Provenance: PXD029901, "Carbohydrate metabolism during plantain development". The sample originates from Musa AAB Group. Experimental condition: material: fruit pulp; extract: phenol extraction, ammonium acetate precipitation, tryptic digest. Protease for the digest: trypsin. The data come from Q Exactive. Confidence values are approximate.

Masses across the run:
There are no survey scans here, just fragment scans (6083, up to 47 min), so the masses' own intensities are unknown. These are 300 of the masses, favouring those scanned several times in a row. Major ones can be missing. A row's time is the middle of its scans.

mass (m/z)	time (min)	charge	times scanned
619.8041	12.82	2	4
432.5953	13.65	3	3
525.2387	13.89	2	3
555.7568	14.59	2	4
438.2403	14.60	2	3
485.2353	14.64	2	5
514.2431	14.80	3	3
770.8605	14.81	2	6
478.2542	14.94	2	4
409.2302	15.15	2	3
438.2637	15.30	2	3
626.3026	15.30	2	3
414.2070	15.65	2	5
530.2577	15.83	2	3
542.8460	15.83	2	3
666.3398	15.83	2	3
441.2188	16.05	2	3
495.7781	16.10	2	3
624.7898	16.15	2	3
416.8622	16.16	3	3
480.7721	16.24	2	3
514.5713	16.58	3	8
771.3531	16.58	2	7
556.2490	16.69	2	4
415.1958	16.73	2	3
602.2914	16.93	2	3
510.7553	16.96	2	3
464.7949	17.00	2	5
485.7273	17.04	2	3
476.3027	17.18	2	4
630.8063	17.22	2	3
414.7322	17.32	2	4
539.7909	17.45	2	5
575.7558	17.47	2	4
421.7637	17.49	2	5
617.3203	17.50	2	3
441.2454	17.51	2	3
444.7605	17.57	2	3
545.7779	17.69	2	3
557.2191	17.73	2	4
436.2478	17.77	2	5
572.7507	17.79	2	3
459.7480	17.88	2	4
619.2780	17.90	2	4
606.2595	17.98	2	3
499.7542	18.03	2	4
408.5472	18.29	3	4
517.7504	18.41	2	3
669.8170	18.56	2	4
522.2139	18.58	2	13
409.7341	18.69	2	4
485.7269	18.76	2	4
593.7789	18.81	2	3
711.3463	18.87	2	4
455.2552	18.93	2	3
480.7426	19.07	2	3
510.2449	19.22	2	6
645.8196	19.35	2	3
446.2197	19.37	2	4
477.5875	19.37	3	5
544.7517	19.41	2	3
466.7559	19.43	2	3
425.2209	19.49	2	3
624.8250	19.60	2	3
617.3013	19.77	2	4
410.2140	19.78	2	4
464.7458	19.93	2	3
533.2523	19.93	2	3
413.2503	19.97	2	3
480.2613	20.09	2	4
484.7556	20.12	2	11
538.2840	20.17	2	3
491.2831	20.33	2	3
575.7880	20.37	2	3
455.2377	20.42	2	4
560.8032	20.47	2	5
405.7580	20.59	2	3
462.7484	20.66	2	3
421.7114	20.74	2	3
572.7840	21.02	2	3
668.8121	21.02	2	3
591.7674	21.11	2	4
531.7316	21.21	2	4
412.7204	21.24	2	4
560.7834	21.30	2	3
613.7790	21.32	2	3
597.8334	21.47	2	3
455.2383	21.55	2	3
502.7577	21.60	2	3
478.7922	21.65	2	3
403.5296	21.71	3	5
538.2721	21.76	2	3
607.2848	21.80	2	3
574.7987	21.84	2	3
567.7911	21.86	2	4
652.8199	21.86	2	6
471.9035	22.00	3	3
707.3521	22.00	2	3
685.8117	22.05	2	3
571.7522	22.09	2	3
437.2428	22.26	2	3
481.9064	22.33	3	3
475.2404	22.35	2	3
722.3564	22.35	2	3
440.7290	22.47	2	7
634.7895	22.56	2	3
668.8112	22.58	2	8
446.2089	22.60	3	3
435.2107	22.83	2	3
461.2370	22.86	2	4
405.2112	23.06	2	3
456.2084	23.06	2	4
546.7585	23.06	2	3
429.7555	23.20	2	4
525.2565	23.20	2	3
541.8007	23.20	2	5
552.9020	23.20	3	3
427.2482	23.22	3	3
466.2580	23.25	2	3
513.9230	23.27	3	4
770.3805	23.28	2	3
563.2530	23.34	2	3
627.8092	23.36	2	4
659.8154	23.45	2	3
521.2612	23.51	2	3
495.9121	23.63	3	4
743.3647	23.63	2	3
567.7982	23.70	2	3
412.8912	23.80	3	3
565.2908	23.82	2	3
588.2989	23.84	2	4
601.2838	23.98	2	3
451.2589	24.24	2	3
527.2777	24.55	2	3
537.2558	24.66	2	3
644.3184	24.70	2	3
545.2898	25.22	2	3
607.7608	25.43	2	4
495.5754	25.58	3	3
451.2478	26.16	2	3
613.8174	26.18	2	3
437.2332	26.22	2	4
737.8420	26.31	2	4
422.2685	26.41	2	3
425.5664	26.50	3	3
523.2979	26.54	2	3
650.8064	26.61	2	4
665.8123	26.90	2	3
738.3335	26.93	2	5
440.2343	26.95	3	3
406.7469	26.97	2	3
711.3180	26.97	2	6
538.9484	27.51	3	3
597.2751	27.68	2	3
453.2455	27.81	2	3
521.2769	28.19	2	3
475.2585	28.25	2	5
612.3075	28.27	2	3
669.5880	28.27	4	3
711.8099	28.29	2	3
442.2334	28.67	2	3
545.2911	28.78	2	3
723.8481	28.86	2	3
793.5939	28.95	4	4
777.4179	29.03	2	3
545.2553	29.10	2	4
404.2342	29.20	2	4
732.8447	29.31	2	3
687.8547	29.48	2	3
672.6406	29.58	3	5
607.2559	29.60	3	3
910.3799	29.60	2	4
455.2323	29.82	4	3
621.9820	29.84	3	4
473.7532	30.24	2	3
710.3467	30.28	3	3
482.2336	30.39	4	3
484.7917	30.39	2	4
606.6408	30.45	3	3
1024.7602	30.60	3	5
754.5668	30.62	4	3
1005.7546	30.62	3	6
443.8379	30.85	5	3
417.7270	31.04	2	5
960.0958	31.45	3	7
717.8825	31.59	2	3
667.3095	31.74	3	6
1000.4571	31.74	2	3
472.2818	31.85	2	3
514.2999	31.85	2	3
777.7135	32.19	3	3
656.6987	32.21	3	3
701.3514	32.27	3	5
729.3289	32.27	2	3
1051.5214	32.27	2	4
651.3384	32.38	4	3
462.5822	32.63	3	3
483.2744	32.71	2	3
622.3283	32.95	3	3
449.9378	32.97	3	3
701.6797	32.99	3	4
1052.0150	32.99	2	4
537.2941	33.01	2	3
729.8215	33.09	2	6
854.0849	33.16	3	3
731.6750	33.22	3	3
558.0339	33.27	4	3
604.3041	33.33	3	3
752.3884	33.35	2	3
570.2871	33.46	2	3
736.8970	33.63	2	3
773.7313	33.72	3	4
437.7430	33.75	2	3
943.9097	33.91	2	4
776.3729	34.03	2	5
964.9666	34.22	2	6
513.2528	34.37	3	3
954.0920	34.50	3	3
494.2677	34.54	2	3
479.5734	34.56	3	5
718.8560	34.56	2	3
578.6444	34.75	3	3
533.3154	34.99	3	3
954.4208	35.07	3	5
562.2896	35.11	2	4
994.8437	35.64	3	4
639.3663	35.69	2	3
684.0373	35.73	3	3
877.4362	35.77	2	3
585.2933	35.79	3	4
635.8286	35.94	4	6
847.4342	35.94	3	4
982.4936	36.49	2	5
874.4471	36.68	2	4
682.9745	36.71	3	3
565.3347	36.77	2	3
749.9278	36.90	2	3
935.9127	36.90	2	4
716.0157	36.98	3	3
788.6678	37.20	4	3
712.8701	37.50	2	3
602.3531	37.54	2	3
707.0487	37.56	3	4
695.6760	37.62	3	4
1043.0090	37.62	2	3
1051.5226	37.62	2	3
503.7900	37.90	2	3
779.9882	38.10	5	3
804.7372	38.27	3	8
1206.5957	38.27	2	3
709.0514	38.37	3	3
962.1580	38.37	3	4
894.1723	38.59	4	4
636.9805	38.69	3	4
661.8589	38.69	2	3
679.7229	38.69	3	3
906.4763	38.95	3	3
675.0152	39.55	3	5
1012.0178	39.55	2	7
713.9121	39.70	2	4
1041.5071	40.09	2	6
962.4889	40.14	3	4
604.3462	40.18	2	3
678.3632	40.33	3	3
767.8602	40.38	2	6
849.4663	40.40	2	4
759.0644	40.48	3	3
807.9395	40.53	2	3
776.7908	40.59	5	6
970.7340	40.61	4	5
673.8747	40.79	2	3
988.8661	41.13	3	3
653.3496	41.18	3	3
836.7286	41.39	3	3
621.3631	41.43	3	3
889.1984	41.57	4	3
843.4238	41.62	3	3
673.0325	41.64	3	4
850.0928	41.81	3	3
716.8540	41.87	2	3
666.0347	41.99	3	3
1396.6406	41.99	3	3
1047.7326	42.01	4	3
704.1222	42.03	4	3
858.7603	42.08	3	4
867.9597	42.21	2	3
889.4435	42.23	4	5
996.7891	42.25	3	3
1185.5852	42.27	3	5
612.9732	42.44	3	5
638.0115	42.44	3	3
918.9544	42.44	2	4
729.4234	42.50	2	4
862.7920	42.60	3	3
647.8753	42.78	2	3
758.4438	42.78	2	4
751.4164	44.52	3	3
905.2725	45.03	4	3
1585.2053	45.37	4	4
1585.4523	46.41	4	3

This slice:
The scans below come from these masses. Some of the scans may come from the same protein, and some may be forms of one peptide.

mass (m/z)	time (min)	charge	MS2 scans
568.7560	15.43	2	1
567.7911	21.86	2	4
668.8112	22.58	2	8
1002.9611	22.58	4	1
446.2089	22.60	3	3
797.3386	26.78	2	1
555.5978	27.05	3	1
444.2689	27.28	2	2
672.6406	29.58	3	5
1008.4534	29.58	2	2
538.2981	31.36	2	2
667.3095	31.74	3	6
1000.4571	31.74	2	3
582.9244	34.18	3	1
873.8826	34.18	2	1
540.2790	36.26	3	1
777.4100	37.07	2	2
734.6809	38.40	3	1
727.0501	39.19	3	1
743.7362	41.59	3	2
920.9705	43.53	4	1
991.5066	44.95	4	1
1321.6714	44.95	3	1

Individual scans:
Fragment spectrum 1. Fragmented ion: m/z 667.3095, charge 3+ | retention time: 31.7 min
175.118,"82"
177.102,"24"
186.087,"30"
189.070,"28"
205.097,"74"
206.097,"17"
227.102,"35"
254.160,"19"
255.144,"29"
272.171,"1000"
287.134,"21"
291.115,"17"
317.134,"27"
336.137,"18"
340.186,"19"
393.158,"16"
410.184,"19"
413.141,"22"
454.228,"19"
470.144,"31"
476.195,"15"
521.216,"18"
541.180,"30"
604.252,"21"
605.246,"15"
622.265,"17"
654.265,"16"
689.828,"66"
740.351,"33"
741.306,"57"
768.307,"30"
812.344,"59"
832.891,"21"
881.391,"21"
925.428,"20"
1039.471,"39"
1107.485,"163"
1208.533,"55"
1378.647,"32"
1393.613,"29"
Best candidate: FGMGQTPEINLAGHC[Carbamidomethyl]DPR
Confidence: 0.99
Alternative assignments: n/a
Annotation: 175.118 y1, 177.102 a2, 186.087 GQ internal, 189.070 GM internal, 205.097 b2, 227.102 PE internal, 254.160 y2-18, 255.144 y2-17, 272.171 y2, 287.134 GQT internal, 336.137 b3, 340.186 PEI internal, 393.158 b4, 454.228 PEIN internal, 470.144 GHC[Carbamidomethyl]D internal, 521.216 b5, 604.252 b6-18, 622.265 b6, 689.828 y12^2, 740.351 y13^2, 741.306 y6, 812.344 y7, 832.891 y15^2, 925.428 y8, 1039.471 y9, 1378.647 y12

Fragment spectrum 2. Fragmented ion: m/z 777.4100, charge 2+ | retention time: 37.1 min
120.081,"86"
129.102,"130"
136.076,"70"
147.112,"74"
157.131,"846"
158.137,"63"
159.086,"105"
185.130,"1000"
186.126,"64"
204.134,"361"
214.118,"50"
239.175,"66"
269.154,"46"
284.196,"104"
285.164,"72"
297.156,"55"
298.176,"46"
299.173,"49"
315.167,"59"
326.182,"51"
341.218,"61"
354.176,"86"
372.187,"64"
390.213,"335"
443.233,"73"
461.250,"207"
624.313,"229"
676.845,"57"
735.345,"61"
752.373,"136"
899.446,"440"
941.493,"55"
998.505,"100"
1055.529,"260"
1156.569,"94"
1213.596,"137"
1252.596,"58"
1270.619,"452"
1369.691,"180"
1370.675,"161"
Best candidate: AIVGGTGVFQYAWGK
Confidence: 0.99
Alternative assignments: n/a
Annotation: 120.081 Imm-F, 129.102 y1-18, 136.076 Imm-Y, 147.112 y1, 185.130 b2, 204.134 y2, 214.118 VGG internal, 284.196 b3, 315.167 VGGT internal, 341.218 b4, 390.213 y3, 461.250 y4, 624.313 y5, 735.345 y6-17, 752.373 y6, 899.446 y7, 998.505 y8, 1055.529 y9, 1156.569 y10, 1213.596 y11, 1270.619 y12, 1369.691 y13

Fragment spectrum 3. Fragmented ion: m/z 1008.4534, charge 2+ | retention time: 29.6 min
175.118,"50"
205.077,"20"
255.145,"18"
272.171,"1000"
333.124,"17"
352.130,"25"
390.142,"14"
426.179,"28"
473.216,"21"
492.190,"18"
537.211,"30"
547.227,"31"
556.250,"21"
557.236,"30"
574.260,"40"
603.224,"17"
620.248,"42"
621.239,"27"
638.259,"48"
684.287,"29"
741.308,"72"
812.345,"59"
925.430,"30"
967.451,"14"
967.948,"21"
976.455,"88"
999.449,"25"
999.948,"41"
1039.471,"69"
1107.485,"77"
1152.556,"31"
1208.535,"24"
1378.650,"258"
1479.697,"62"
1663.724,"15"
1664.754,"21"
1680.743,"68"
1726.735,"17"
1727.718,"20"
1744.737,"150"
Compared with scan 1, this peptide measures about 15.99 Da heavier. Shared peaks include that scan's y1, y2, y6, y7, y8, y9 and y12. Shifted by that mass: that scan's b3 to 352.130, b5 to 537.211, b6 to 638.259.
Best candidate: FGM[Oxidation]GQTPEINLAGHC[Carbamidomethyl]DPR
Confidence: 0.99
Alternative assignments: n/a
Annotation: 175.118 y1, 255.145 y2-17, 272.171 y2, 333.124 M[Oxidation]GQ internal, 352.130 b3, 390.142 GM[Oxidation]GQ internal, 473.216 b5-64, 537.211 b5, 547.227 y4, 574.260 b6-64, 620.248 b6-18, 638.259 b6, 684.287 y5, 741.308 y6, 812.345 y7, 925.430 y8, 976.455 prec-64^2, 999.449 prec-18^2, 999.948 prec-17^2, 1039.471 y9, 1152.556 y10, 1378.650 y12, 1479.697 y13, 1680.743 b16-64, 1726.735 b16-18, 1727.718 b16-17, 1744.737 b16

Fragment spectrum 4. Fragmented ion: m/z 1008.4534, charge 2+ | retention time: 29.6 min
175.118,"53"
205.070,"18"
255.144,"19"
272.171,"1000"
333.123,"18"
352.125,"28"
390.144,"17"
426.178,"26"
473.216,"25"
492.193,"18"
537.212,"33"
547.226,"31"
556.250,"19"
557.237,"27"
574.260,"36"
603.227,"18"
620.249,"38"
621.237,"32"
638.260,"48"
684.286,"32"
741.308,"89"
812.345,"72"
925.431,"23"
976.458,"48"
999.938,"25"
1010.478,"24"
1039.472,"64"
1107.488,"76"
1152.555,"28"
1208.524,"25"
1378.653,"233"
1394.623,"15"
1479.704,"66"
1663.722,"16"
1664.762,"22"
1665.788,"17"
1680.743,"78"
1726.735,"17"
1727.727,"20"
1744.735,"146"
The same precursor as scan 3 and at about the same time. Shared peaks include scan 3's y5, y6, y7, y8, y9, y10, y12 and y13.
Best candidate: FGM[Oxidation]GQTPEINLAGHC[Carbamidomethyl]DPR
Confidence: 0.99
Alternative assignments: n/a
Annotation: 175.118 y1, 255.144 y2-17, 272.171 y2, 333.123 M[Oxidation]GQ internal, 390.144 GM[Oxidation]GQ internal, 473.216 b5-64, 537.212 b5, 547.226 y4, 574.260 b6-64, 620.249 b6-18, 621.237 b6-17, 638.260 b6, 684.286 y5, 741.308 y6, 812.345 y7, 925.431 y8, 976.458 prec-64^2, 999.938 prec-17^2, 1039.472 y9, 1152.555 y10, 1378.653 y12, 1479.704 y13, 1680.743 b16-64, 1726.735 b16-18, 1727.727 b16-18+i, 1744.735 b16

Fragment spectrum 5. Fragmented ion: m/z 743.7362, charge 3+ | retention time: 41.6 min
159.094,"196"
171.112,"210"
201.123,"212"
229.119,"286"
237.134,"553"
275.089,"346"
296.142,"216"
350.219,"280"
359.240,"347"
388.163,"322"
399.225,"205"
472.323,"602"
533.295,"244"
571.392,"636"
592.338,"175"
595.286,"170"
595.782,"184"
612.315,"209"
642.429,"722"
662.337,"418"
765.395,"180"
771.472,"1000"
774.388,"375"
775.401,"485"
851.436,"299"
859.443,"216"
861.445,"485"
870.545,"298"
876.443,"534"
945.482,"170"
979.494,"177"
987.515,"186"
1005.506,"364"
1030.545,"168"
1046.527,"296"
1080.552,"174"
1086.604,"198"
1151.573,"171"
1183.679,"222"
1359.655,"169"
Best candidate: VAPTYHLYTPSEVEAVIARL
Confidence: 0.99
Alternative assignments: n/a
Annotation: 171.112 b2, 359.240 y3, 399.225 VEAV internal, 472.323 y4, 571.392 y5, 592.338 y11^2, 612.315 PTYHL internal, 642.429 y6, 771.472 y7, 870.545 y8, 945.482 b8, 1046.527 b9, 1086.604 y10, 1183.679 y11, 1359.655 b12
Probably co-isolated: VHILTDGRDVLDGSSVGFVETLESDLAK [z=4] - 237.134 b2, 350.219 b3, 533.295 y5, 662.337 y6, 1005.506 y9

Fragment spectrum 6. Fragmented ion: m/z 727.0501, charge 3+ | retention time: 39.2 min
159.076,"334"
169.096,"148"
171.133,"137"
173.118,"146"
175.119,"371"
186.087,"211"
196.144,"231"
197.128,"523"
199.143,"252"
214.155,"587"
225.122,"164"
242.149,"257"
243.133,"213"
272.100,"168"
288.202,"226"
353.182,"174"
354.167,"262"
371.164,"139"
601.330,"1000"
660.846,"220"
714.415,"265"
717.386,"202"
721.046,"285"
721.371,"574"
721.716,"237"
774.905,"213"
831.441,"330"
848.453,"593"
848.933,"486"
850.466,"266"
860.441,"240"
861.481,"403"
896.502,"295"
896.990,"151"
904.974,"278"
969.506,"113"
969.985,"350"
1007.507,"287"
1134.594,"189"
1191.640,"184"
Best candidate: QIEIFDLESDKFLPVTER
Confidence: 0.98
Alternative assignments: n/a
Annotation: 175.119 y1, 197.128 PV internal, 214.155 a2, 225.122 b2-17, 242.149 b2, 243.133 IE internal, 353.182 b3-18, 354.167 b3-17, 601.330 y5, 660.846 y11^2, 714.415 y6, 717.386 y12^2, 721.046 prec-18^3, 721.371 prec-17^3, 774.905 y13^2, 861.481 y7, 904.974 y15^2, 969.506 y16^2, 1191.640 y10

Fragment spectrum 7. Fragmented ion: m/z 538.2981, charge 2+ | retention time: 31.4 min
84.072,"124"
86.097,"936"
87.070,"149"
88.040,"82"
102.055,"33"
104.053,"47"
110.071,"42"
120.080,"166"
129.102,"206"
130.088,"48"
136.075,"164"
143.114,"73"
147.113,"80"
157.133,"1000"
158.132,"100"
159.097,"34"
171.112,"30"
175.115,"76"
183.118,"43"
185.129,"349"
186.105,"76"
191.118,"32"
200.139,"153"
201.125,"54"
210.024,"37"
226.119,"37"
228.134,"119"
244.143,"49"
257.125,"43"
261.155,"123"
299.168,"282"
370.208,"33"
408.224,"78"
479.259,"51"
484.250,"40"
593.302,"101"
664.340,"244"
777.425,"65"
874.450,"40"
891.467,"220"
Best candidate: AINLANAFNK
Confidence: 0.99
Alternative assignments: n/a
Annotation: 86.097 Imm-L/I, 120.080 Imm-F, 129.102 y1-18, 130.088 y1-17, 147.113 y1, 157.133 a2, 185.129 b2, 200.139 IN-28 internal, 228.134 IN internal, 257.125 ANA internal, 261.155 y2, 299.168 b3, 370.208 LANA internal, 408.224 y3, 479.259 y4, 593.302 y5, 664.340 y6, 777.425 y7, 891.467 y8

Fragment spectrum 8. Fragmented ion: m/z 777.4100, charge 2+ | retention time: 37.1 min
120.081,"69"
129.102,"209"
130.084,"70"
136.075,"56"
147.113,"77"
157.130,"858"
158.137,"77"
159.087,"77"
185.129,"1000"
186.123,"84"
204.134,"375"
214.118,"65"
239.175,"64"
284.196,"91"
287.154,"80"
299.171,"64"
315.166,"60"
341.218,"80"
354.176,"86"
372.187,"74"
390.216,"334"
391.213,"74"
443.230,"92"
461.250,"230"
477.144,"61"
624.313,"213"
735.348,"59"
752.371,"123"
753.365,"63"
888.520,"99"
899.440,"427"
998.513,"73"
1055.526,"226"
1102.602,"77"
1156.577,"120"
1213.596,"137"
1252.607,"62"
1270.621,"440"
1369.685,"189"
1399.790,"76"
Same precursor as scan 2 and at about the same time. Recurring here: scan 2's y6, y7, y8, y9, y10, y11, y12 and y13.
Best candidate: AIVGGTGVFQYAWGK
Confidence: 0.99
Alternative assignments: n/a
Annotation: 120.081 Imm-F, 129.102 y1-18, 130.084 y1-17, 136.075 Imm-Y, 147.113 y1, 185.129 b2, 186.123 y2-18, 204.134 y2, 214.118 VGG internal, 284.196 b3, 315.166 VGGT internal, 341.218 b4, 390.216 y3, 461.250 y4, 624.313 y5, 735.348 y6-17, 752.371 y6, 899.440 y7, 998.513 y8, 1055.526 y9, 1156.577 y10, 1213.596 y11, 1252.607 y12-18, 1270.621 y12, 1369.685 y13

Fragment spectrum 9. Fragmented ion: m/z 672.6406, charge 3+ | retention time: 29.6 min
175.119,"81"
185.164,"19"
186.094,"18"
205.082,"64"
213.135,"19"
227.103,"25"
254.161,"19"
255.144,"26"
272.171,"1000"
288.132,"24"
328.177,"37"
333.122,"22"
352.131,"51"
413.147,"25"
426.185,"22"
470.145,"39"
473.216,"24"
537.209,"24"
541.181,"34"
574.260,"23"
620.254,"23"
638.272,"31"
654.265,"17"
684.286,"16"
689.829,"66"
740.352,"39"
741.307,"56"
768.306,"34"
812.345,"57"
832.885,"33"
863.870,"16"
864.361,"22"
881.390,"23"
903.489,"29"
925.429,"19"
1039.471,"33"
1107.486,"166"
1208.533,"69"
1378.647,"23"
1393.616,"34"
Same neutral mass as scan 3, in a different charge state and at about the same time. Recurring here: scan 3's y1, y2, y5, y6, y7, y8, y9 and y12.
Best candidate: FGM[Oxidation]GQTPEINLAGHC[Carbamidomethyl]DPR
Confidence: 0.99
Alternative assignments: n/a
Annotation: 175.119 y1, 227.103 PE internal, 254.161 y2-18, 255.144 y2-17, 272.171 y2, 288.132 b3-64, 333.122 M[Oxidation]GQ internal, 352.131 b3, 470.145 GHC[Carbamidomethyl]D internal, 473.216 b5-64, 537.209 b5, 574.260 b6-64, 620.254 b6-18, 684.286 y5, 689.829 y12^2, 740.352 y13^2, 741.307 y6, 812.345 y7, 832.885 y15^2, 863.870 b16-18^2, 864.361 b8, 925.429 y8, 1039.471 y9, 1378.647 y12

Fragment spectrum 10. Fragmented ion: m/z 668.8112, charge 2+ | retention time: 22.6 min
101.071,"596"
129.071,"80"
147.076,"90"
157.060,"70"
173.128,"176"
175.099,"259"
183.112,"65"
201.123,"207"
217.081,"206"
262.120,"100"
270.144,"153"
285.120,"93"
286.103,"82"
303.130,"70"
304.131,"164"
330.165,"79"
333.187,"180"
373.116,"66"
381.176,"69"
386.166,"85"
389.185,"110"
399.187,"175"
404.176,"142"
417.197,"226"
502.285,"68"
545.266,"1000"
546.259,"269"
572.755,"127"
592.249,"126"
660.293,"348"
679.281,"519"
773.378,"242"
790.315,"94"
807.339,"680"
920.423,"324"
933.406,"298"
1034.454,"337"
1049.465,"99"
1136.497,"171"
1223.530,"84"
Best candidate: LSSEIQSC[Carbamidomethyl]QER
Confidence: 0.99
Alternative assignments: n/a
Annotation: 101.071 Imm-Q, 173.128 a2, 183.112 b2-18, 201.123 b2, 217.081 SE internal, 270.144 b3-18, 330.165 SEI internal, 399.187 b4-18, 404.176 y6^2, 417.197 b4, 592.249 y4, 660.293 prec-17^2, 679.281 y5, 790.315 y6-17, 807.339 y6, 920.423 y7, 1049.465 y8, 1136.497 y9, 1223.530 y10

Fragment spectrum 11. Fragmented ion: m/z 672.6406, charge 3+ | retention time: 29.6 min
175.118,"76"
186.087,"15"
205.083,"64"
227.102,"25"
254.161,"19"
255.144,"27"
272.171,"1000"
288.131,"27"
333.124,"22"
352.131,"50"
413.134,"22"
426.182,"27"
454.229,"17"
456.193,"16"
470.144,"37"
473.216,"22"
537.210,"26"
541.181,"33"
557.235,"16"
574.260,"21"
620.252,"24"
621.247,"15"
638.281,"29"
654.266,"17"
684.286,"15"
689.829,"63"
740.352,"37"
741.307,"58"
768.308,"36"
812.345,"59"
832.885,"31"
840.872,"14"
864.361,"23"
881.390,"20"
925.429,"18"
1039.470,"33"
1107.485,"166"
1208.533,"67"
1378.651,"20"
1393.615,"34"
Same precursor as scan 9 and at about the same time. The peaks in common include scan 9's y6, y7, y8, y9, y12, y12^2, y13^2 and y15^2.
Best candidate: FGM[Oxidation]GQTPEINLAGHC[Carbamidomethyl]DPR
Confidence: 0.99
Alternative assignments: n/a
Annotation: 175.118 y1, 186.087 GQ internal, 227.102 PE internal, 254.161 y2-18, 255.144 y2-17, 272.171 y2, 288.131 b3-64, 333.124 M[Oxidation]GQ internal, 352.131 b3, 454.229 PEIN internal, 470.144 GHC[Carbamidomethyl]D internal, 473.216 b5-64, 537.210 b5, 574.260 b6-64, 620.252 b6-18, 684.286 y5, 689.829 y12^2, 740.352 y13^2, 741.307 y6, 812.345 y7, 832.885 y15^2, 864.361 b8, 925.429 y8, 1039.470 y9, 1378.651 y12

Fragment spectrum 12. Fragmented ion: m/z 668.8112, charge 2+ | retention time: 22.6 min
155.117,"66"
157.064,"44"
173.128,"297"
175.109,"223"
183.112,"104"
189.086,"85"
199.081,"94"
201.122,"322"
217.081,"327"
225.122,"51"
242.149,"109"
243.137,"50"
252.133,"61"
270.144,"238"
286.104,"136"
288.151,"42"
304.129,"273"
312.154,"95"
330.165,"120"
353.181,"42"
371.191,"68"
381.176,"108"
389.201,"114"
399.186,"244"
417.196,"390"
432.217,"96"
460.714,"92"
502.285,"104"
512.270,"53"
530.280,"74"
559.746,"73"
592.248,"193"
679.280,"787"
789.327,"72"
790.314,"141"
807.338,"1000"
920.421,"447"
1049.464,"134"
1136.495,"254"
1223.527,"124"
The same precursor as scan 10 and at about the same time. Shared peaks include that scan's b4, y4, y5, y6, y7, y8, y9 and y10.
Best candidate: LSSEIQSC[Carbamidomethyl]QER
Confidence: 0.99
Alternative assignments: n/a
Annotation: 173.128 a2, 183.112 b2-18, 189.086 SE-28 internal, 201.122 b2, 217.081 SE internal, 242.149 IQ internal, 270.144 b3-18, 288.151 b3, 312.154 SEI-18 internal, 330.165 SEI internal, 353.181 EIQ-18 internal, 371.191 EIQ internal, 389.201 a4, 399.186 b4-18, 417.196 b4, 432.217 y3, 460.714 y7^2, 502.285 a5, 512.270 b5-18, 530.280 b5, 559.746 y9-18^2, 592.248 y4, 679.280 y5, 789.327 y6-18, 790.314 y6-17, 807.338 y6, 920.421 y7, 1049.464 y8, 1136.495 y9, 1223.527 y10

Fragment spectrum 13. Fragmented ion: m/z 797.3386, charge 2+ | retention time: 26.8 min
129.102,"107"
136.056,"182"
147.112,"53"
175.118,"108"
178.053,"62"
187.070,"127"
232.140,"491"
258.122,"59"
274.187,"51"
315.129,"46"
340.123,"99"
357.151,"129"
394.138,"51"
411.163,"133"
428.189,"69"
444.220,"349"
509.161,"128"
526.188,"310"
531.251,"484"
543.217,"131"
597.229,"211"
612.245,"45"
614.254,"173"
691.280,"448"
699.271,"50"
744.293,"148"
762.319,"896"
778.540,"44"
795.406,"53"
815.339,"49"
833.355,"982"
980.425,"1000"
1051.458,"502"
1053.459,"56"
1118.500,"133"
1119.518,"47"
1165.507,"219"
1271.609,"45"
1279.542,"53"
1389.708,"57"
Best candidate: ADAGNNAFAAC[Carbamidomethyl]SPDGR
Confidence: 0.99
Alternative assignments: n/a
Annotation: 175.118 y1, 187.070 b2, 232.140 y2, 315.129 b4, 357.151 AGNN internal, 411.163 b5-18, 444.220 y4, 526.188 b6-17, 531.251 y5, 543.217 b6, 597.229 b7-17, 614.254 b7, 691.280 y6, 744.293 b8-17, 762.319 y7, 815.339 b9-17, 833.355 y8, 980.425 y9, 1051.458 y10, 1165.507 y11, 1279.542 y12

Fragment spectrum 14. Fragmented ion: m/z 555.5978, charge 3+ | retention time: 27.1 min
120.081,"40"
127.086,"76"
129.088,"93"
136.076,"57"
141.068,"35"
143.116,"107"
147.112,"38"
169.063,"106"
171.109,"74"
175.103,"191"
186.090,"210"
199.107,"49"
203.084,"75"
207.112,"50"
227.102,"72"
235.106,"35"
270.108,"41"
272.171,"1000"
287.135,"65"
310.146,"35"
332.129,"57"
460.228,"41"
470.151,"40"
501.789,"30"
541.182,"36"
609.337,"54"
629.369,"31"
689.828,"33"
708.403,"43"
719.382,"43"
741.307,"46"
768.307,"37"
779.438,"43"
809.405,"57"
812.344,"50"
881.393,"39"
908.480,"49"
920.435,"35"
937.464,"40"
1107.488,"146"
Compared with scan 1, this peptide measures about 335.14 Da lighter. Shared peaks include scan 1's y2, y6, y7 and y12^2. Moved by the same mass: that scan's b6 to 287.135 (b3 here).
Best candidate: GQTPEINLAGHC[Carbamidomethyl]DPR
Confidence: 0.90
Alternative assignments: n/a
Annotation: 169.063 b2-17, 199.107 TP internal, 227.102 PE internal, 270.108 b3-17, 272.171 y2, 287.135 b3, 689.828 y12^2, 741.307 y6, 812.344 y7

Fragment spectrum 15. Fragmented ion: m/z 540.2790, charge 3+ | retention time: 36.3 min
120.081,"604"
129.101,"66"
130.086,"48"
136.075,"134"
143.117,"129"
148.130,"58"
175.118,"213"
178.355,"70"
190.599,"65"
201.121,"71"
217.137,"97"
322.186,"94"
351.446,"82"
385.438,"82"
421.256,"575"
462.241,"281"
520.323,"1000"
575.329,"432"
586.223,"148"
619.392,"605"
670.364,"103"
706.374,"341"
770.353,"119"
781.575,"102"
Best candidate: GDFHELATEVVVFR
Confidence: 0.99
Alternative assignments: n/a
Annotation: 120.081 Imm-F, 175.118 y1, 322.186 y2, 421.256 y3, 520.323 y4, 586.223 b5, 619.392 y5, 770.353 b7

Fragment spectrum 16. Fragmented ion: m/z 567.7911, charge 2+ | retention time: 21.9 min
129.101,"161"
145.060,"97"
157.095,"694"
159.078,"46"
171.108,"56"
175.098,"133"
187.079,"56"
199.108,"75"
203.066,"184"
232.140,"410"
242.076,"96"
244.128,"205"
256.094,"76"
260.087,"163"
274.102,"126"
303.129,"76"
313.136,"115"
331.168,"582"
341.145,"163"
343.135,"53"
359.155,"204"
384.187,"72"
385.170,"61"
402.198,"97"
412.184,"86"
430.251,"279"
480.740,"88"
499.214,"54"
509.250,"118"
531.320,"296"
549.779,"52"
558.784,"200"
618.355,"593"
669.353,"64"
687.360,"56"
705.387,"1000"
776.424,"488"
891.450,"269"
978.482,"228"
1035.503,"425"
Best candidate: VGSDASSTVVGR
Confidence: 0.99
Alternative assignments: n/a
Annotation: 129.101 a2, 145.060 GS internal, 157.095 b2, 159.078 AS internal, 203.066 SD internal, 232.140 y2, 242.076 GSD-18 internal, 244.128 b3, 256.094 SDA-18 internal, 260.087 GSD internal, 274.102 SDA internal, 341.145 b4-18, 359.155 b4, 412.184 b5-18, 480.740 y10-18^2, 499.214 b6-18, 509.250 y11-18^2, 531.320 y5, 558.784 prec-18^2, 618.355 y6, 705.387 y7, 776.424 y8, 891.450 y9, 978.482 y10, 1035.503 y11

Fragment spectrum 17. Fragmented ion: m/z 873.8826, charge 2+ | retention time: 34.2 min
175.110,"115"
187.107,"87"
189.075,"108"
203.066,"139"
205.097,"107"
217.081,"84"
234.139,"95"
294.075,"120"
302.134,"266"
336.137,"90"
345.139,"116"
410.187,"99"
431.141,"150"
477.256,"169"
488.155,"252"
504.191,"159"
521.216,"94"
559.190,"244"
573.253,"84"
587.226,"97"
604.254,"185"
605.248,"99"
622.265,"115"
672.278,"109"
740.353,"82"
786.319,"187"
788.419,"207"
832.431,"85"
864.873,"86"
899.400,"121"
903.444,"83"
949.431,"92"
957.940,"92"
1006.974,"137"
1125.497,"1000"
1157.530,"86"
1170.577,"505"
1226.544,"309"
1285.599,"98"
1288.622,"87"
Compared with scan 1, the neutral mass is about 253.16 Da lighter. Shared peaks include that scan's b2, b3, b5 and b6. Shifted by that mass: that scan's y6 to 488.155 (y4 here), y7 to 559.190 (y5 here), y8 to 672.278 (y6 here), y9 to 786.319 (y7 here), y12 to 1125.497 (y10 here).
Best candidate: FGMGQTPEINLAGHC[Carbamidomethyl]D
Confidence: 0.99
Alternative assignments: n/a
Annotation: 205.097 b2, 294.075 y2, 336.137 b3, 488.155 y4, 504.191 b5-17, 521.216 b5, 559.190 y5, 604.254 b6-18, 622.265 b6, 672.278 y6, 786.319 y7, 864.873 prec-18^2, 899.400 y8, 1125.497 y10, 1226.544 y11

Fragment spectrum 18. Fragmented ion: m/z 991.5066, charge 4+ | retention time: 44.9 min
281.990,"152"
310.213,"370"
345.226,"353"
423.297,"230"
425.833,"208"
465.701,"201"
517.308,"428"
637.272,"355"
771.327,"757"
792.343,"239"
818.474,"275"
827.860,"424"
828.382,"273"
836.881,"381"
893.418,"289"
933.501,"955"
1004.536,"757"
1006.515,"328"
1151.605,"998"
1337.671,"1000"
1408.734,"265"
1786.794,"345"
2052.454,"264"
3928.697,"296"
Best candidate: AQGAGFHMSQQEEASLIPLVLVFTAGEFADSTLTAIGR
Confidence: 0.90
Alternative assignments: n/a
Annotation: 310.213 PLV internal, 345.226 y3, 423.297 IPLV internal, 517.308 y5, 771.327 b15-18^2, 818.474 y8, 827.860 b16-18^2, 836.881 b16^2, 893.418 b17^2, 933.501 y9, 1004.536 y10, 1151.605 y11, 1337.671 y13

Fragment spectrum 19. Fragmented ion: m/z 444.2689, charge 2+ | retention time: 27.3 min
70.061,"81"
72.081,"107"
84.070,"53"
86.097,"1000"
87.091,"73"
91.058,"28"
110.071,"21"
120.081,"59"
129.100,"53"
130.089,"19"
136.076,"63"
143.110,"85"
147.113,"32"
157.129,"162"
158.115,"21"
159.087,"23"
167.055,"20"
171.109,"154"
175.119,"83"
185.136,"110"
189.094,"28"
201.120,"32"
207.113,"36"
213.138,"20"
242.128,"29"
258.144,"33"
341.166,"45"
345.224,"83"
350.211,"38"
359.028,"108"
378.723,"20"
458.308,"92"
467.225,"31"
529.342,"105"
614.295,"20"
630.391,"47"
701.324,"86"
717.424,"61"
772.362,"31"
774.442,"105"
Best candidate: LGSTAIGLR
Confidence: 0.99
Alternative assignments: n/a
Annotation: 86.097 Imm-L/I, 175.119 y1, 258.144 b3, 345.224 y3, 350.211 y7-18^2, 378.723 y8-18^2, 458.308 y4, 529.342 y5, 630.391 y6, 717.424 y7, 774.442 y8

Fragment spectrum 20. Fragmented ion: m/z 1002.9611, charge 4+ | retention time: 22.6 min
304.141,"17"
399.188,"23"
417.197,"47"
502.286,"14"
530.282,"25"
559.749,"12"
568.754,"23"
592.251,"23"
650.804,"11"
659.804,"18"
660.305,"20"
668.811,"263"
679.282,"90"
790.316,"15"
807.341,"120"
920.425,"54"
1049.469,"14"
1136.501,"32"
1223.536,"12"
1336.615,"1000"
Best candidate: FGM[Oxidation]GQTPEINLAGHC[Carbamidomethyl]DPRNNGC[Carbamidomethyl]ARLSSEIQSC[Carbamidomethyl]QER picked at isotope +3
Confidence: 0.35
Alternative assignments: FGM[Oxidation]GQTPEINLAGHC[Carbamidomethyl]DPRNN[Deamidated]GC[Carbamidomethyl]ARLSSEIQSC[Carbamidomethyl]QER picked at isotope +2 0.10
A deamidated peptide is hard to tell from a heavier isotope of the unmodified one.
Annotation under the best match: 417.197 LSSE internal, 559.749 y9-18^2, 568.754 y9^2, 592.251 y4, 659.804 y11-18^2, 660.305 y11-17^2, 668.811 y11^2, 679.282 y5, 790.316 y6-17, 807.341 y6, 920.425 y7, 1049.469 y8, 1136.501 y9, 1223.536 y10, 1336.615 y11

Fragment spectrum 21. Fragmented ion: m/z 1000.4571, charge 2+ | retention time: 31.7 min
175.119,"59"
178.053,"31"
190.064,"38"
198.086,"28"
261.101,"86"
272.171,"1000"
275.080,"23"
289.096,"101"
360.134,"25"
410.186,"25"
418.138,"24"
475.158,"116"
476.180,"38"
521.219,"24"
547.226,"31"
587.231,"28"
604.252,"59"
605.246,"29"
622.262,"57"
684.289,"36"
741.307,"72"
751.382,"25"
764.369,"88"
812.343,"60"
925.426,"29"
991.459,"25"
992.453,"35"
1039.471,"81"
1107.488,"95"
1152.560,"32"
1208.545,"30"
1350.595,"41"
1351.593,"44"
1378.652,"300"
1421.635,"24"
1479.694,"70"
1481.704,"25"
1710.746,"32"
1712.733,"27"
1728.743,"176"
Same neutral mass as scan 1, at another charge and at about the same time. The peaks in common include that scan's b6, y1, y2, y6, y7, y8, y9 and y12.
Best candidate: FGMGQTPEINLAGHC[Carbamidomethyl]DPR
Confidence: 0.99
Alternative assignments: n/a
Annotation: 175.119 y1, 272.171 y2, 521.219 b5, 547.226 y4, 604.252 b6-18, 605.246 b6-17, 622.262 b6, 684.289 y5, 741.307 y6, 812.343 y7, 925.426 y8, 991.459 prec-18^2, 1039.471 y9, 1152.560 y10, 1378.652 y12, 1479.694 y13, 1710.746 b16-18, 1728.743 b16

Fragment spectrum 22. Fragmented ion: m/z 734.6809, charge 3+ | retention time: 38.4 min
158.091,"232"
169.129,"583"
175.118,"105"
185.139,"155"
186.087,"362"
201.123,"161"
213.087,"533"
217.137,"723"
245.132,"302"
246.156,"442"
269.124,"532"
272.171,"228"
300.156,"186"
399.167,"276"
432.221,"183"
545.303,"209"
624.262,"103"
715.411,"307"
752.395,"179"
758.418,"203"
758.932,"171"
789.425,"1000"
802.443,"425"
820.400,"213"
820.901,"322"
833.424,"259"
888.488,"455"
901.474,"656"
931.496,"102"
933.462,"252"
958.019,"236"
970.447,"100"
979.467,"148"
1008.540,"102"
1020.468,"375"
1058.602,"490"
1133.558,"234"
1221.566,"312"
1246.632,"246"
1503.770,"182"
Best candidate: IMEIDEHIGC[Carbamidomethyl]AMSGLIADAR
Confidence: 0.90
Alternative assignments: n/a
Annotation: 158.091 y1-17, 175.118 y1, 217.137 a2, 245.132 b2, 246.156 y2, 300.156 IAD internal, 432.221 y4, 545.303 y5, 715.411 y7, 802.443 y8, 970.447 y18-18^2, 979.467 y18^2, 1221.566 y12

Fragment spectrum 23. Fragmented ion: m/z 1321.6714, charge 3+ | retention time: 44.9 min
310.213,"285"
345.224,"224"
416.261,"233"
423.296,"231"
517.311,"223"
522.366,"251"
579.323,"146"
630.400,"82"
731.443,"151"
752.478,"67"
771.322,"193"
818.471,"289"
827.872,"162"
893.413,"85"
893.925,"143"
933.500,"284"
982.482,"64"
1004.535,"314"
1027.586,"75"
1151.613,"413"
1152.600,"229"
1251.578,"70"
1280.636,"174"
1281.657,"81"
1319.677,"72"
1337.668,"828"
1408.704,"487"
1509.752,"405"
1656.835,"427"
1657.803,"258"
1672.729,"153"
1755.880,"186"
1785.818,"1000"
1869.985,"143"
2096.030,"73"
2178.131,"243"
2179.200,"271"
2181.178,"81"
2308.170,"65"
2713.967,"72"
The same neutral mass as scan 18, at another charge and at about the same time. Shared peaks include scan 18's b17^2, y3, y5, y8, y9, y10, y11 and y13.
Best candidate: AQGAGFHMSQQEEASLIPLVLVFTAGEFADSTLTAIGR
Confidence: 0.90
Alternative assignments: n/a
Annotation: 310.213 PLV internal, 345.224 y3, 416.261 y4, 423.296 IPLV internal, 517.311 y5, 522.366 PLVLV internal, 731.443 y7, 771.322 b15-18^2, 818.471 y8, 827.872 b16-18^2, 893.413 b17^2, 933.500 y9, 1004.535 y10, 1151.613 y11, 1280.636 y12, 1337.668 y13, 1408.704 y14, 1509.752 y15, 1656.835 y16, 1672.729 b16, 1755.880 y17, 1785.818 b17

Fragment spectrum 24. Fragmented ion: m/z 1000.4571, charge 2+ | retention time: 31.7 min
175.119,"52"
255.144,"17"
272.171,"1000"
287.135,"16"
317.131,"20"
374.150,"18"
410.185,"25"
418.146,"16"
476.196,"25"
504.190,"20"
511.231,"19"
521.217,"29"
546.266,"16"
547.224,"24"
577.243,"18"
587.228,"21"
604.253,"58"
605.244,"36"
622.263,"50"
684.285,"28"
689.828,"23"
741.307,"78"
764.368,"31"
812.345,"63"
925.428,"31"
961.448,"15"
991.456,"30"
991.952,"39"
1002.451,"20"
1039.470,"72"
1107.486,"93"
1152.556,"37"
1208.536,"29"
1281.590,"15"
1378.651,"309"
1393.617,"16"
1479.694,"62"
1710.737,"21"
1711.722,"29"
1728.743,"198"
The same precursor as scan 21 and at about the same time. Recurring here: that scan's y5, y6, y7, y8, y9, y10, y12 and y13.
Best candidate: FGMGQTPEINLAGHC[Carbamidomethyl]DPR
Confidence: 0.99
Alternative assignments: n/a
Annotation: 175.119 y1, 255.144 y2-17, 272.171 y2, 287.135 GQT internal, 374.150 GMGQ internal, 504.190 b5-17, 511.231 y9-18^2, 521.217 b5, 547.224 y4, 604.253 b6-18, 622.263 b6, 684.285 y5, 689.828 y12^2, 741.307 y6, 812.345 y7, 925.428 y8, 961.448 b9, 991.456 prec-18^2, 991.952 prec-17^2, 1039.470 y9, 1152.556 y10, 1281.590 y11, 1378.651 y12, 1479.694 y13, 1710.737 b16-18, 1711.722 b16-17, 1728.743 b16

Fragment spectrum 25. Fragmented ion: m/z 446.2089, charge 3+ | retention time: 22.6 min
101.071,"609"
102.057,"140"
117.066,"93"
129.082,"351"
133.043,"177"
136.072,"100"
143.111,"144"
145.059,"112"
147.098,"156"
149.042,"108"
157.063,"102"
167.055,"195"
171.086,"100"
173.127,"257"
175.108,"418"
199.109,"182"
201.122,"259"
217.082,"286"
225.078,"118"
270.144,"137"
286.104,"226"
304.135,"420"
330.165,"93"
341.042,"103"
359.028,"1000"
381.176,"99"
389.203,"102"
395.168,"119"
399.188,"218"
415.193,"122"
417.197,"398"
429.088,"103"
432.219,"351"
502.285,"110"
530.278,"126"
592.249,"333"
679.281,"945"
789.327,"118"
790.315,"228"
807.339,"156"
The same neutral mass as scan 10, in a different charge state and at about the same time. Shared peaks include scan 10's b2, b4, y4, y5 and y6.
Best candidate: LSSEIQSC[Carbamidomethyl]QER
Confidence: 0.99
Alternative assignments: n/a
Annotation: 101.071 Imm-Q, 133.043 Imm-C(cam), 173.127 a2, 201.122 b2, 217.082 SE internal, 270.144 b3-18, 330.165 SEI internal, 389.203 a4, 395.168 y6-18^2, 399.188 b4-18, 415.193 y3-17, 417.197 b4, 432.219 y3, 502.285 a5, 530.278 b5, 592.249 y4, 679.281 y5, 789.327 y6-18, 790.315 y6-17, 807.339 y6

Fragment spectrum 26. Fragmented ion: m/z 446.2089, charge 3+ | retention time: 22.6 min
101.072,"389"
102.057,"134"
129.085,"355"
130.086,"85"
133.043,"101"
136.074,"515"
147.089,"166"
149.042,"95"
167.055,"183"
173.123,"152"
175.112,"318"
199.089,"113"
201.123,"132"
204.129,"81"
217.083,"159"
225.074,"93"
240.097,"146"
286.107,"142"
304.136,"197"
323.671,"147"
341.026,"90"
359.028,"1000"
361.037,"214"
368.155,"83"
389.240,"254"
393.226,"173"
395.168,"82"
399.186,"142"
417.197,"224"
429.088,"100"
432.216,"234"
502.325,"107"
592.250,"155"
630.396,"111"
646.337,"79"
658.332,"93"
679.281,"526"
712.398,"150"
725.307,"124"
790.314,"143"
The same precursor as scan 25 and at about the same time. The peaks in common include scan 25's b2, b4, y3, y4 and y5.
Best candidate: LSSEIQSC[Carbamidomethyl]QER
Confidence: 0.99
Alternative assignments: n/a
Annotation: 101.072 Imm-Q, 133.043 Imm-C(cam), 201.123 b2, 395.168 y6-18^2, 399.186 b4-18, 417.197 b4, 432.216 y3, 592.250 y4, 679.281 y5, 790.314 y6-17

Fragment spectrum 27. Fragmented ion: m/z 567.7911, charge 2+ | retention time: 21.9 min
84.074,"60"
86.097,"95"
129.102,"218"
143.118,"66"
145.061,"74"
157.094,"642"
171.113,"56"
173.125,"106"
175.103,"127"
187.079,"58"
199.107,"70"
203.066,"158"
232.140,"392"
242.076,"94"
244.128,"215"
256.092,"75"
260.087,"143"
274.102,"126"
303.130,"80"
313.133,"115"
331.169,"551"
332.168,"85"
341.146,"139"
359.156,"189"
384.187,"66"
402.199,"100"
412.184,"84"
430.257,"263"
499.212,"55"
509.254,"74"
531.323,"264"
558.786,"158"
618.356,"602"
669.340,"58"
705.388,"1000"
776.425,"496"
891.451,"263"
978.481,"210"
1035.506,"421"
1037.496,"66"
Same precursor as scan 16 and at about the same time. Shared peaks include that scan's y2, y5, y6, y7, y8, y9, y10 and y11.
Best candidate: VGSDASSTVVGR
Confidence: 0.99
Alternative assignments: n/a
Annotation: 129.102 a2, 145.061 GS internal, 157.094 b2, 203.066 SD internal, 232.140 y2, 242.076 GSD-18 internal, 244.128 b3, 256.092 SDA-18 internal, 260.087 GSD internal, 274.102 SDA internal, 341.146 b4-18, 359.156 b4, 412.184 b5-18, 499.212 b6-18, 509.254 y11-18^2, 531.323 y5, 558.786 prec-18^2, 618.356 y6, 705.388 y7, 776.425 y8, 891.451 y9, 978.481 y10, 1035.506 y11

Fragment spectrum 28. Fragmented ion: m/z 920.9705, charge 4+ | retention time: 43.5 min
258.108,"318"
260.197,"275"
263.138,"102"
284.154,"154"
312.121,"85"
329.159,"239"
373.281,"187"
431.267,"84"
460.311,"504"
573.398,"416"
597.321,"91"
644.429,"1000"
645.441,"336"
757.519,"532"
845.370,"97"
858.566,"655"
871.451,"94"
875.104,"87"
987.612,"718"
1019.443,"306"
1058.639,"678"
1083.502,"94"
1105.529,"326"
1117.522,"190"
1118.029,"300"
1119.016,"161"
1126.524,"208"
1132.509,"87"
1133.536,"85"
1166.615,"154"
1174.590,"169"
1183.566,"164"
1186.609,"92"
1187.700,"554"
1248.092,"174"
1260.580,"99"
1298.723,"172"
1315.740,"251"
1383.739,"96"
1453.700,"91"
Best candidate: AIGSGSEGADSSLQEQYNKDLTLQEAETIALSILK picked at isotope +1
Confidence: 0.90
Alternative assignments: n/a
Annotation: 258.108 QE internal, 260.197 y2, 373.281 y3, 460.311 y4, 573.398 y5, 644.429 y6, 757.519 y7, 845.370 b10, 858.566 y8, 987.612 y9, 1019.443 b12, 1058.639 y10, 1117.522 b22-18^2, 1118.029 b22-18^2+i, 1126.524 b22^2, 1132.509 b13, 1187.700 y11, 1260.580 b14, 1298.723 y12-17, 1315.740 y12

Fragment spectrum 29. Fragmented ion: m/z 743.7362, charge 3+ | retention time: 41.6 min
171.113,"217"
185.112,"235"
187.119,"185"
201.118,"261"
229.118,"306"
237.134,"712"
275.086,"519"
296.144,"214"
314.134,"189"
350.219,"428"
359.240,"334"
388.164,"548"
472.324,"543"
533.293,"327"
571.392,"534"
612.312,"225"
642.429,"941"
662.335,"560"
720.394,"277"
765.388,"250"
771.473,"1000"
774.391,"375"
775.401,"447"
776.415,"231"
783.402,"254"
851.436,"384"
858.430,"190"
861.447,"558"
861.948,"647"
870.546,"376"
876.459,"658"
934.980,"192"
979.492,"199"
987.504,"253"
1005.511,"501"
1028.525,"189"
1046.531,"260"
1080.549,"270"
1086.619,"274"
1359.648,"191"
The same precursor as scan 5 and at about the same time. Shared peaks include that scan's b12, y3, y4, y5, y6, y7, y8 and y10.
Best candidate: VAPTYHLYTPSEVEAVIARL
Confidence: 0.90
Alternative assignments: n/a
Annotation: 171.113 b2, 314.134 PSE internal, 359.240 y3, 472.324 y4, 571.392 y5, 612.312 PTYHL internal, 642.429 y6, 771.473 y7, 870.546 y8, 1028.525 b9-18, 1046.531 b9, 1086.619 y10, 1359.648 b12
Probably co-isolated: VHILTDGRDVLDGSSVGFVETLESDLAK [z=4] - 237.134 b2, 350.219 b3, 533.293 y5, 662.335 y6, 1005.511 y9

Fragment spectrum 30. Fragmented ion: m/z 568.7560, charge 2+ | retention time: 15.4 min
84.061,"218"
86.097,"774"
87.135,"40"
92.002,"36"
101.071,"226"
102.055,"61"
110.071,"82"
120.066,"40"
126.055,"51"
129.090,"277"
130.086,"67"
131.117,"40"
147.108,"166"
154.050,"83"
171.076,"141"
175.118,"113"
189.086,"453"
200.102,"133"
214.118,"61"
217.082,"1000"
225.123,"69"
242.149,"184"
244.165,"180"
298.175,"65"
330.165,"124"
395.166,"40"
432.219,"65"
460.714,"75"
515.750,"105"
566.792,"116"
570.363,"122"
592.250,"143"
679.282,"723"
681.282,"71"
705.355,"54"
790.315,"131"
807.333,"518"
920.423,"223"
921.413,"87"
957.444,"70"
Compared with scan 25, this peptide measures about 200.11 Da lighter. The peaks in common include that scan's y3, y4, y5 and y6. Moved by the same mass: scan 25's b5 to 330.165 (b3 here).
Best candidate: SEIQSC[Carbamidomethyl]QER
Confidence: 0.99
Alternative assignments: n/a
Annotation: 86.097 Imm-L/I, 101.071 Imm-Q, 102.055 Imm-E, 175.118 y1, 189.086 a2, 217.082 b2, 242.149 IQ internal, 330.165 b3, 395.166 y6-18^2, 432.219 y3, 460.714 y7^2, 592.250 y4, 679.282 y5, 790.315 y6-17, 807.333 y6, 920.423 y7

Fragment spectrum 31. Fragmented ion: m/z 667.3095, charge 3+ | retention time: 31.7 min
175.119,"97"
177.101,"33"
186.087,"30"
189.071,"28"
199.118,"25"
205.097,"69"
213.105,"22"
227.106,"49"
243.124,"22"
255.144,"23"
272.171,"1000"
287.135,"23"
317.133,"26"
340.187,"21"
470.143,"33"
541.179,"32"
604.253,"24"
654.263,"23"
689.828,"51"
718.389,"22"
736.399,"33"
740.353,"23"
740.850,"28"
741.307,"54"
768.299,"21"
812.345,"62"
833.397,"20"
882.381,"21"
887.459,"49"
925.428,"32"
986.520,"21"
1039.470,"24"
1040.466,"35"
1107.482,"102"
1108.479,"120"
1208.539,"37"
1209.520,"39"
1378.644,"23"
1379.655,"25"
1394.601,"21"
The same precursor as scan 1 and at about the same time. Shared peaks include that scan's y2, y6, y7, y8, y9, y12, y12^2 and y13^2.
Best candidate: FGMGQTPEINLAGHC[Carbamidomethyl]DPR
Confidence: 0.99
Alternative assignments: n/a
Annotation: 175.119 y1, 177.101 a2, 186.087 GQ internal, 189.071 GM internal, 205.097 b2, 255.144 y2-17, 272.171 y2, 287.135 GQT internal, 340.187 PEI internal, 470.143 GHC[Carbamidomethyl]D internal, 604.253 b6-18, 689.828 y12^2, 740.353 y13^2, 740.850 y13^2+i, 741.307 y6, 812.345 y7, 925.428 y8, 1039.470 y9, 1378.644 y12, 1379.655 y12+i

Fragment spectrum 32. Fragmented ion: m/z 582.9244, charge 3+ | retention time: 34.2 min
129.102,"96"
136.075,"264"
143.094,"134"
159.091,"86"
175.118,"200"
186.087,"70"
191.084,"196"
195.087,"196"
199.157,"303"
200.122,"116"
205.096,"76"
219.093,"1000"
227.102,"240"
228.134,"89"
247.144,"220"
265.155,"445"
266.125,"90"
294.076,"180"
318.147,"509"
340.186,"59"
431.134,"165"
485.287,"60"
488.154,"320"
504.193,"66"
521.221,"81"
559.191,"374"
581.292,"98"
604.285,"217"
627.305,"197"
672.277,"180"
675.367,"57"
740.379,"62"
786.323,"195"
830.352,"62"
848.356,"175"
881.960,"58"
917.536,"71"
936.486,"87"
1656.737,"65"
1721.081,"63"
Same neutral mass as scan 17, in a different charge state and at about the same time. Shared peaks include that scan's b2, b5, y2, y4, y5, y6 and y7.
Best candidate: FGMGQTPEINLAGHC[Carbamidomethyl]D
Confidence: 0.99
Alternative assignments: n/a
Annotation: 205.096 b2, 266.125 AGH internal, 294.076 y2, 340.186 PEI internal, 431.134 y3, 488.154 y4, 504.193 b5-17, 521.221 b5, 559.191 y5, 672.277 y6, 786.323 y7, 830.352 b8-18, 848.356 b8

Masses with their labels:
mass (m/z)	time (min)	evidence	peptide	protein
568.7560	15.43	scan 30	SEIQSC[Carbamidomethyl]QER	chitinase (A0A8D7B5Z8)
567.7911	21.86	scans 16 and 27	VGSDASSTVVGR	Dirigent protein (A0A804KX39)
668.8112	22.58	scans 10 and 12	LSSEIQSC[Carbamidomethyl]QER	chitinase (A0A8D7B5Z8)
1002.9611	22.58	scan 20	FGM[Oxidation]GQTPEINLAGHC[Carbamidomethyl]DPRNNGC[Carbamidomethyl]ARLSSEIQSC[Carbamidomethyl]QER picked at isotope +3 (only a guess)	chitinase (A0A8D7B5Z8), if the peptide is right
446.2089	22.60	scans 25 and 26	LSSEIQSC[Carbamidomethyl]QER	chitinase (A0A8D7B5Z8)
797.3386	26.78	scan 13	ADAGNNAFAAC[Carbamidomethyl]SPDGR	(wild Malaysian banana) hypothetical protein (A0A804L483)
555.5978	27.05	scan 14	GQTPEINLAGHC[Carbamidomethyl]DPR	chitinase (A0A8D7B5Z8)
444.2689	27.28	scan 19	LGSTAIGLR	Proteasome subunit alpha type (A0A804KXQ5)
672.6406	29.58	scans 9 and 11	FGM[Oxidation]GQTPEINLAGHC[Carbamidomethyl]DPR	chitinase (A0A8D7B5Z8)
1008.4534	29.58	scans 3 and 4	FGM[Oxidation]GQTPEINLAGHC[Carbamidomethyl]DPR	chitinase (A0A8D7B5Z8)
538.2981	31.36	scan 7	AINLANAFNK	a variant or close relative of chitinase (A0A8D7B5Z8)
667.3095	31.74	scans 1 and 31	FGMGQTPEINLAGHC[Carbamidomethyl]DPR	chitinase (A0A8D7B5Z8)
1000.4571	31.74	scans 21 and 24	FGMGQTPEINLAGHC[Carbamidomethyl]DPR	chitinase (A0A8D7B5Z8)
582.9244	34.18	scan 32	FGMGQTPEINLAGHC[Carbamidomethyl]D	chitinase (A0A8D7B5Z8)
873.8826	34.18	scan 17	FGMGQTPEINLAGHC[Carbamidomethyl]D	chitinase (A0A8D7B5Z8)
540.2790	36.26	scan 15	GDFHELATEVVVFR	(wild Malaysian banana) hypothetical protein (A0A804L483)
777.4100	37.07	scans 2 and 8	AIVGGTGVFQYAWGK	Dirigent protein (A0A804KX39)
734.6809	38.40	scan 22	IMEIDEHIGC[Carbamidomethyl]AMSGLIADAR	Proteasome subunit alpha type (A0A804KXQ5)
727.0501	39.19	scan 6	QIEIFDLESDKFLPVTER	(wild Malaysian banana) hypothetical protein (A0A804L483)
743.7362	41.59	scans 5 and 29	VAPTYHLYTPSEVEAVIARL	Proteasome subunit alpha type (A0A804KXQ5)
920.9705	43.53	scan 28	AIGSGSEGADSSLQEQYNKDLTLQEAETIALSILK picked at isotope +1	Proteasome subunit alpha type (A0A804KXQ5)
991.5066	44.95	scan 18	AQGAGFHMSQQEEASLIPLVLVFTAGEFADSTLTAIGR	Dirigent protein (A0A804KX39)
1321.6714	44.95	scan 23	AQGAGFHMSQQEEASLIPLVLVFTAGEFADSTLTAIGR	Dirigent protein (A0A804KX39)

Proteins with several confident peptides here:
- Scans 1, 3, 4, 7, 9, 10, 11, 12, 14, 17, 21, 24, 25, 26, 30, 31 and 32: 6 peptides of chitinase (GSMUA_303820.1, A0A8D7B5Z8, Musa acuminata) or of its close relatives. Scan 20 may belong here too.
- Scans 2, 8, 16, 18, 23 and 27: 3 peptides of Dirigent protein (A0A804KX39, Musa acuminata). These scans cover residues 82-131 and 141-155 of its 188 residues.
- Scans 5, 19, 22, 28 and 29: 4 peptides of Proteasome subunit alpha type (GSMUA_321600.1, A0A804KXQ5, Musa acuminata). These scans cover residues 33-41, 67-86, 167-201 and 218-237 of its 237 residues.
- Scans 6, 13 and 15: 3 peptides of (wild Malaysian banana) hypothetical protein (GSMUA_20760.1, A0A804L483, Musa acuminata). These scans cover residues 168-181, 272-289 and 445-460 of its 656 residues.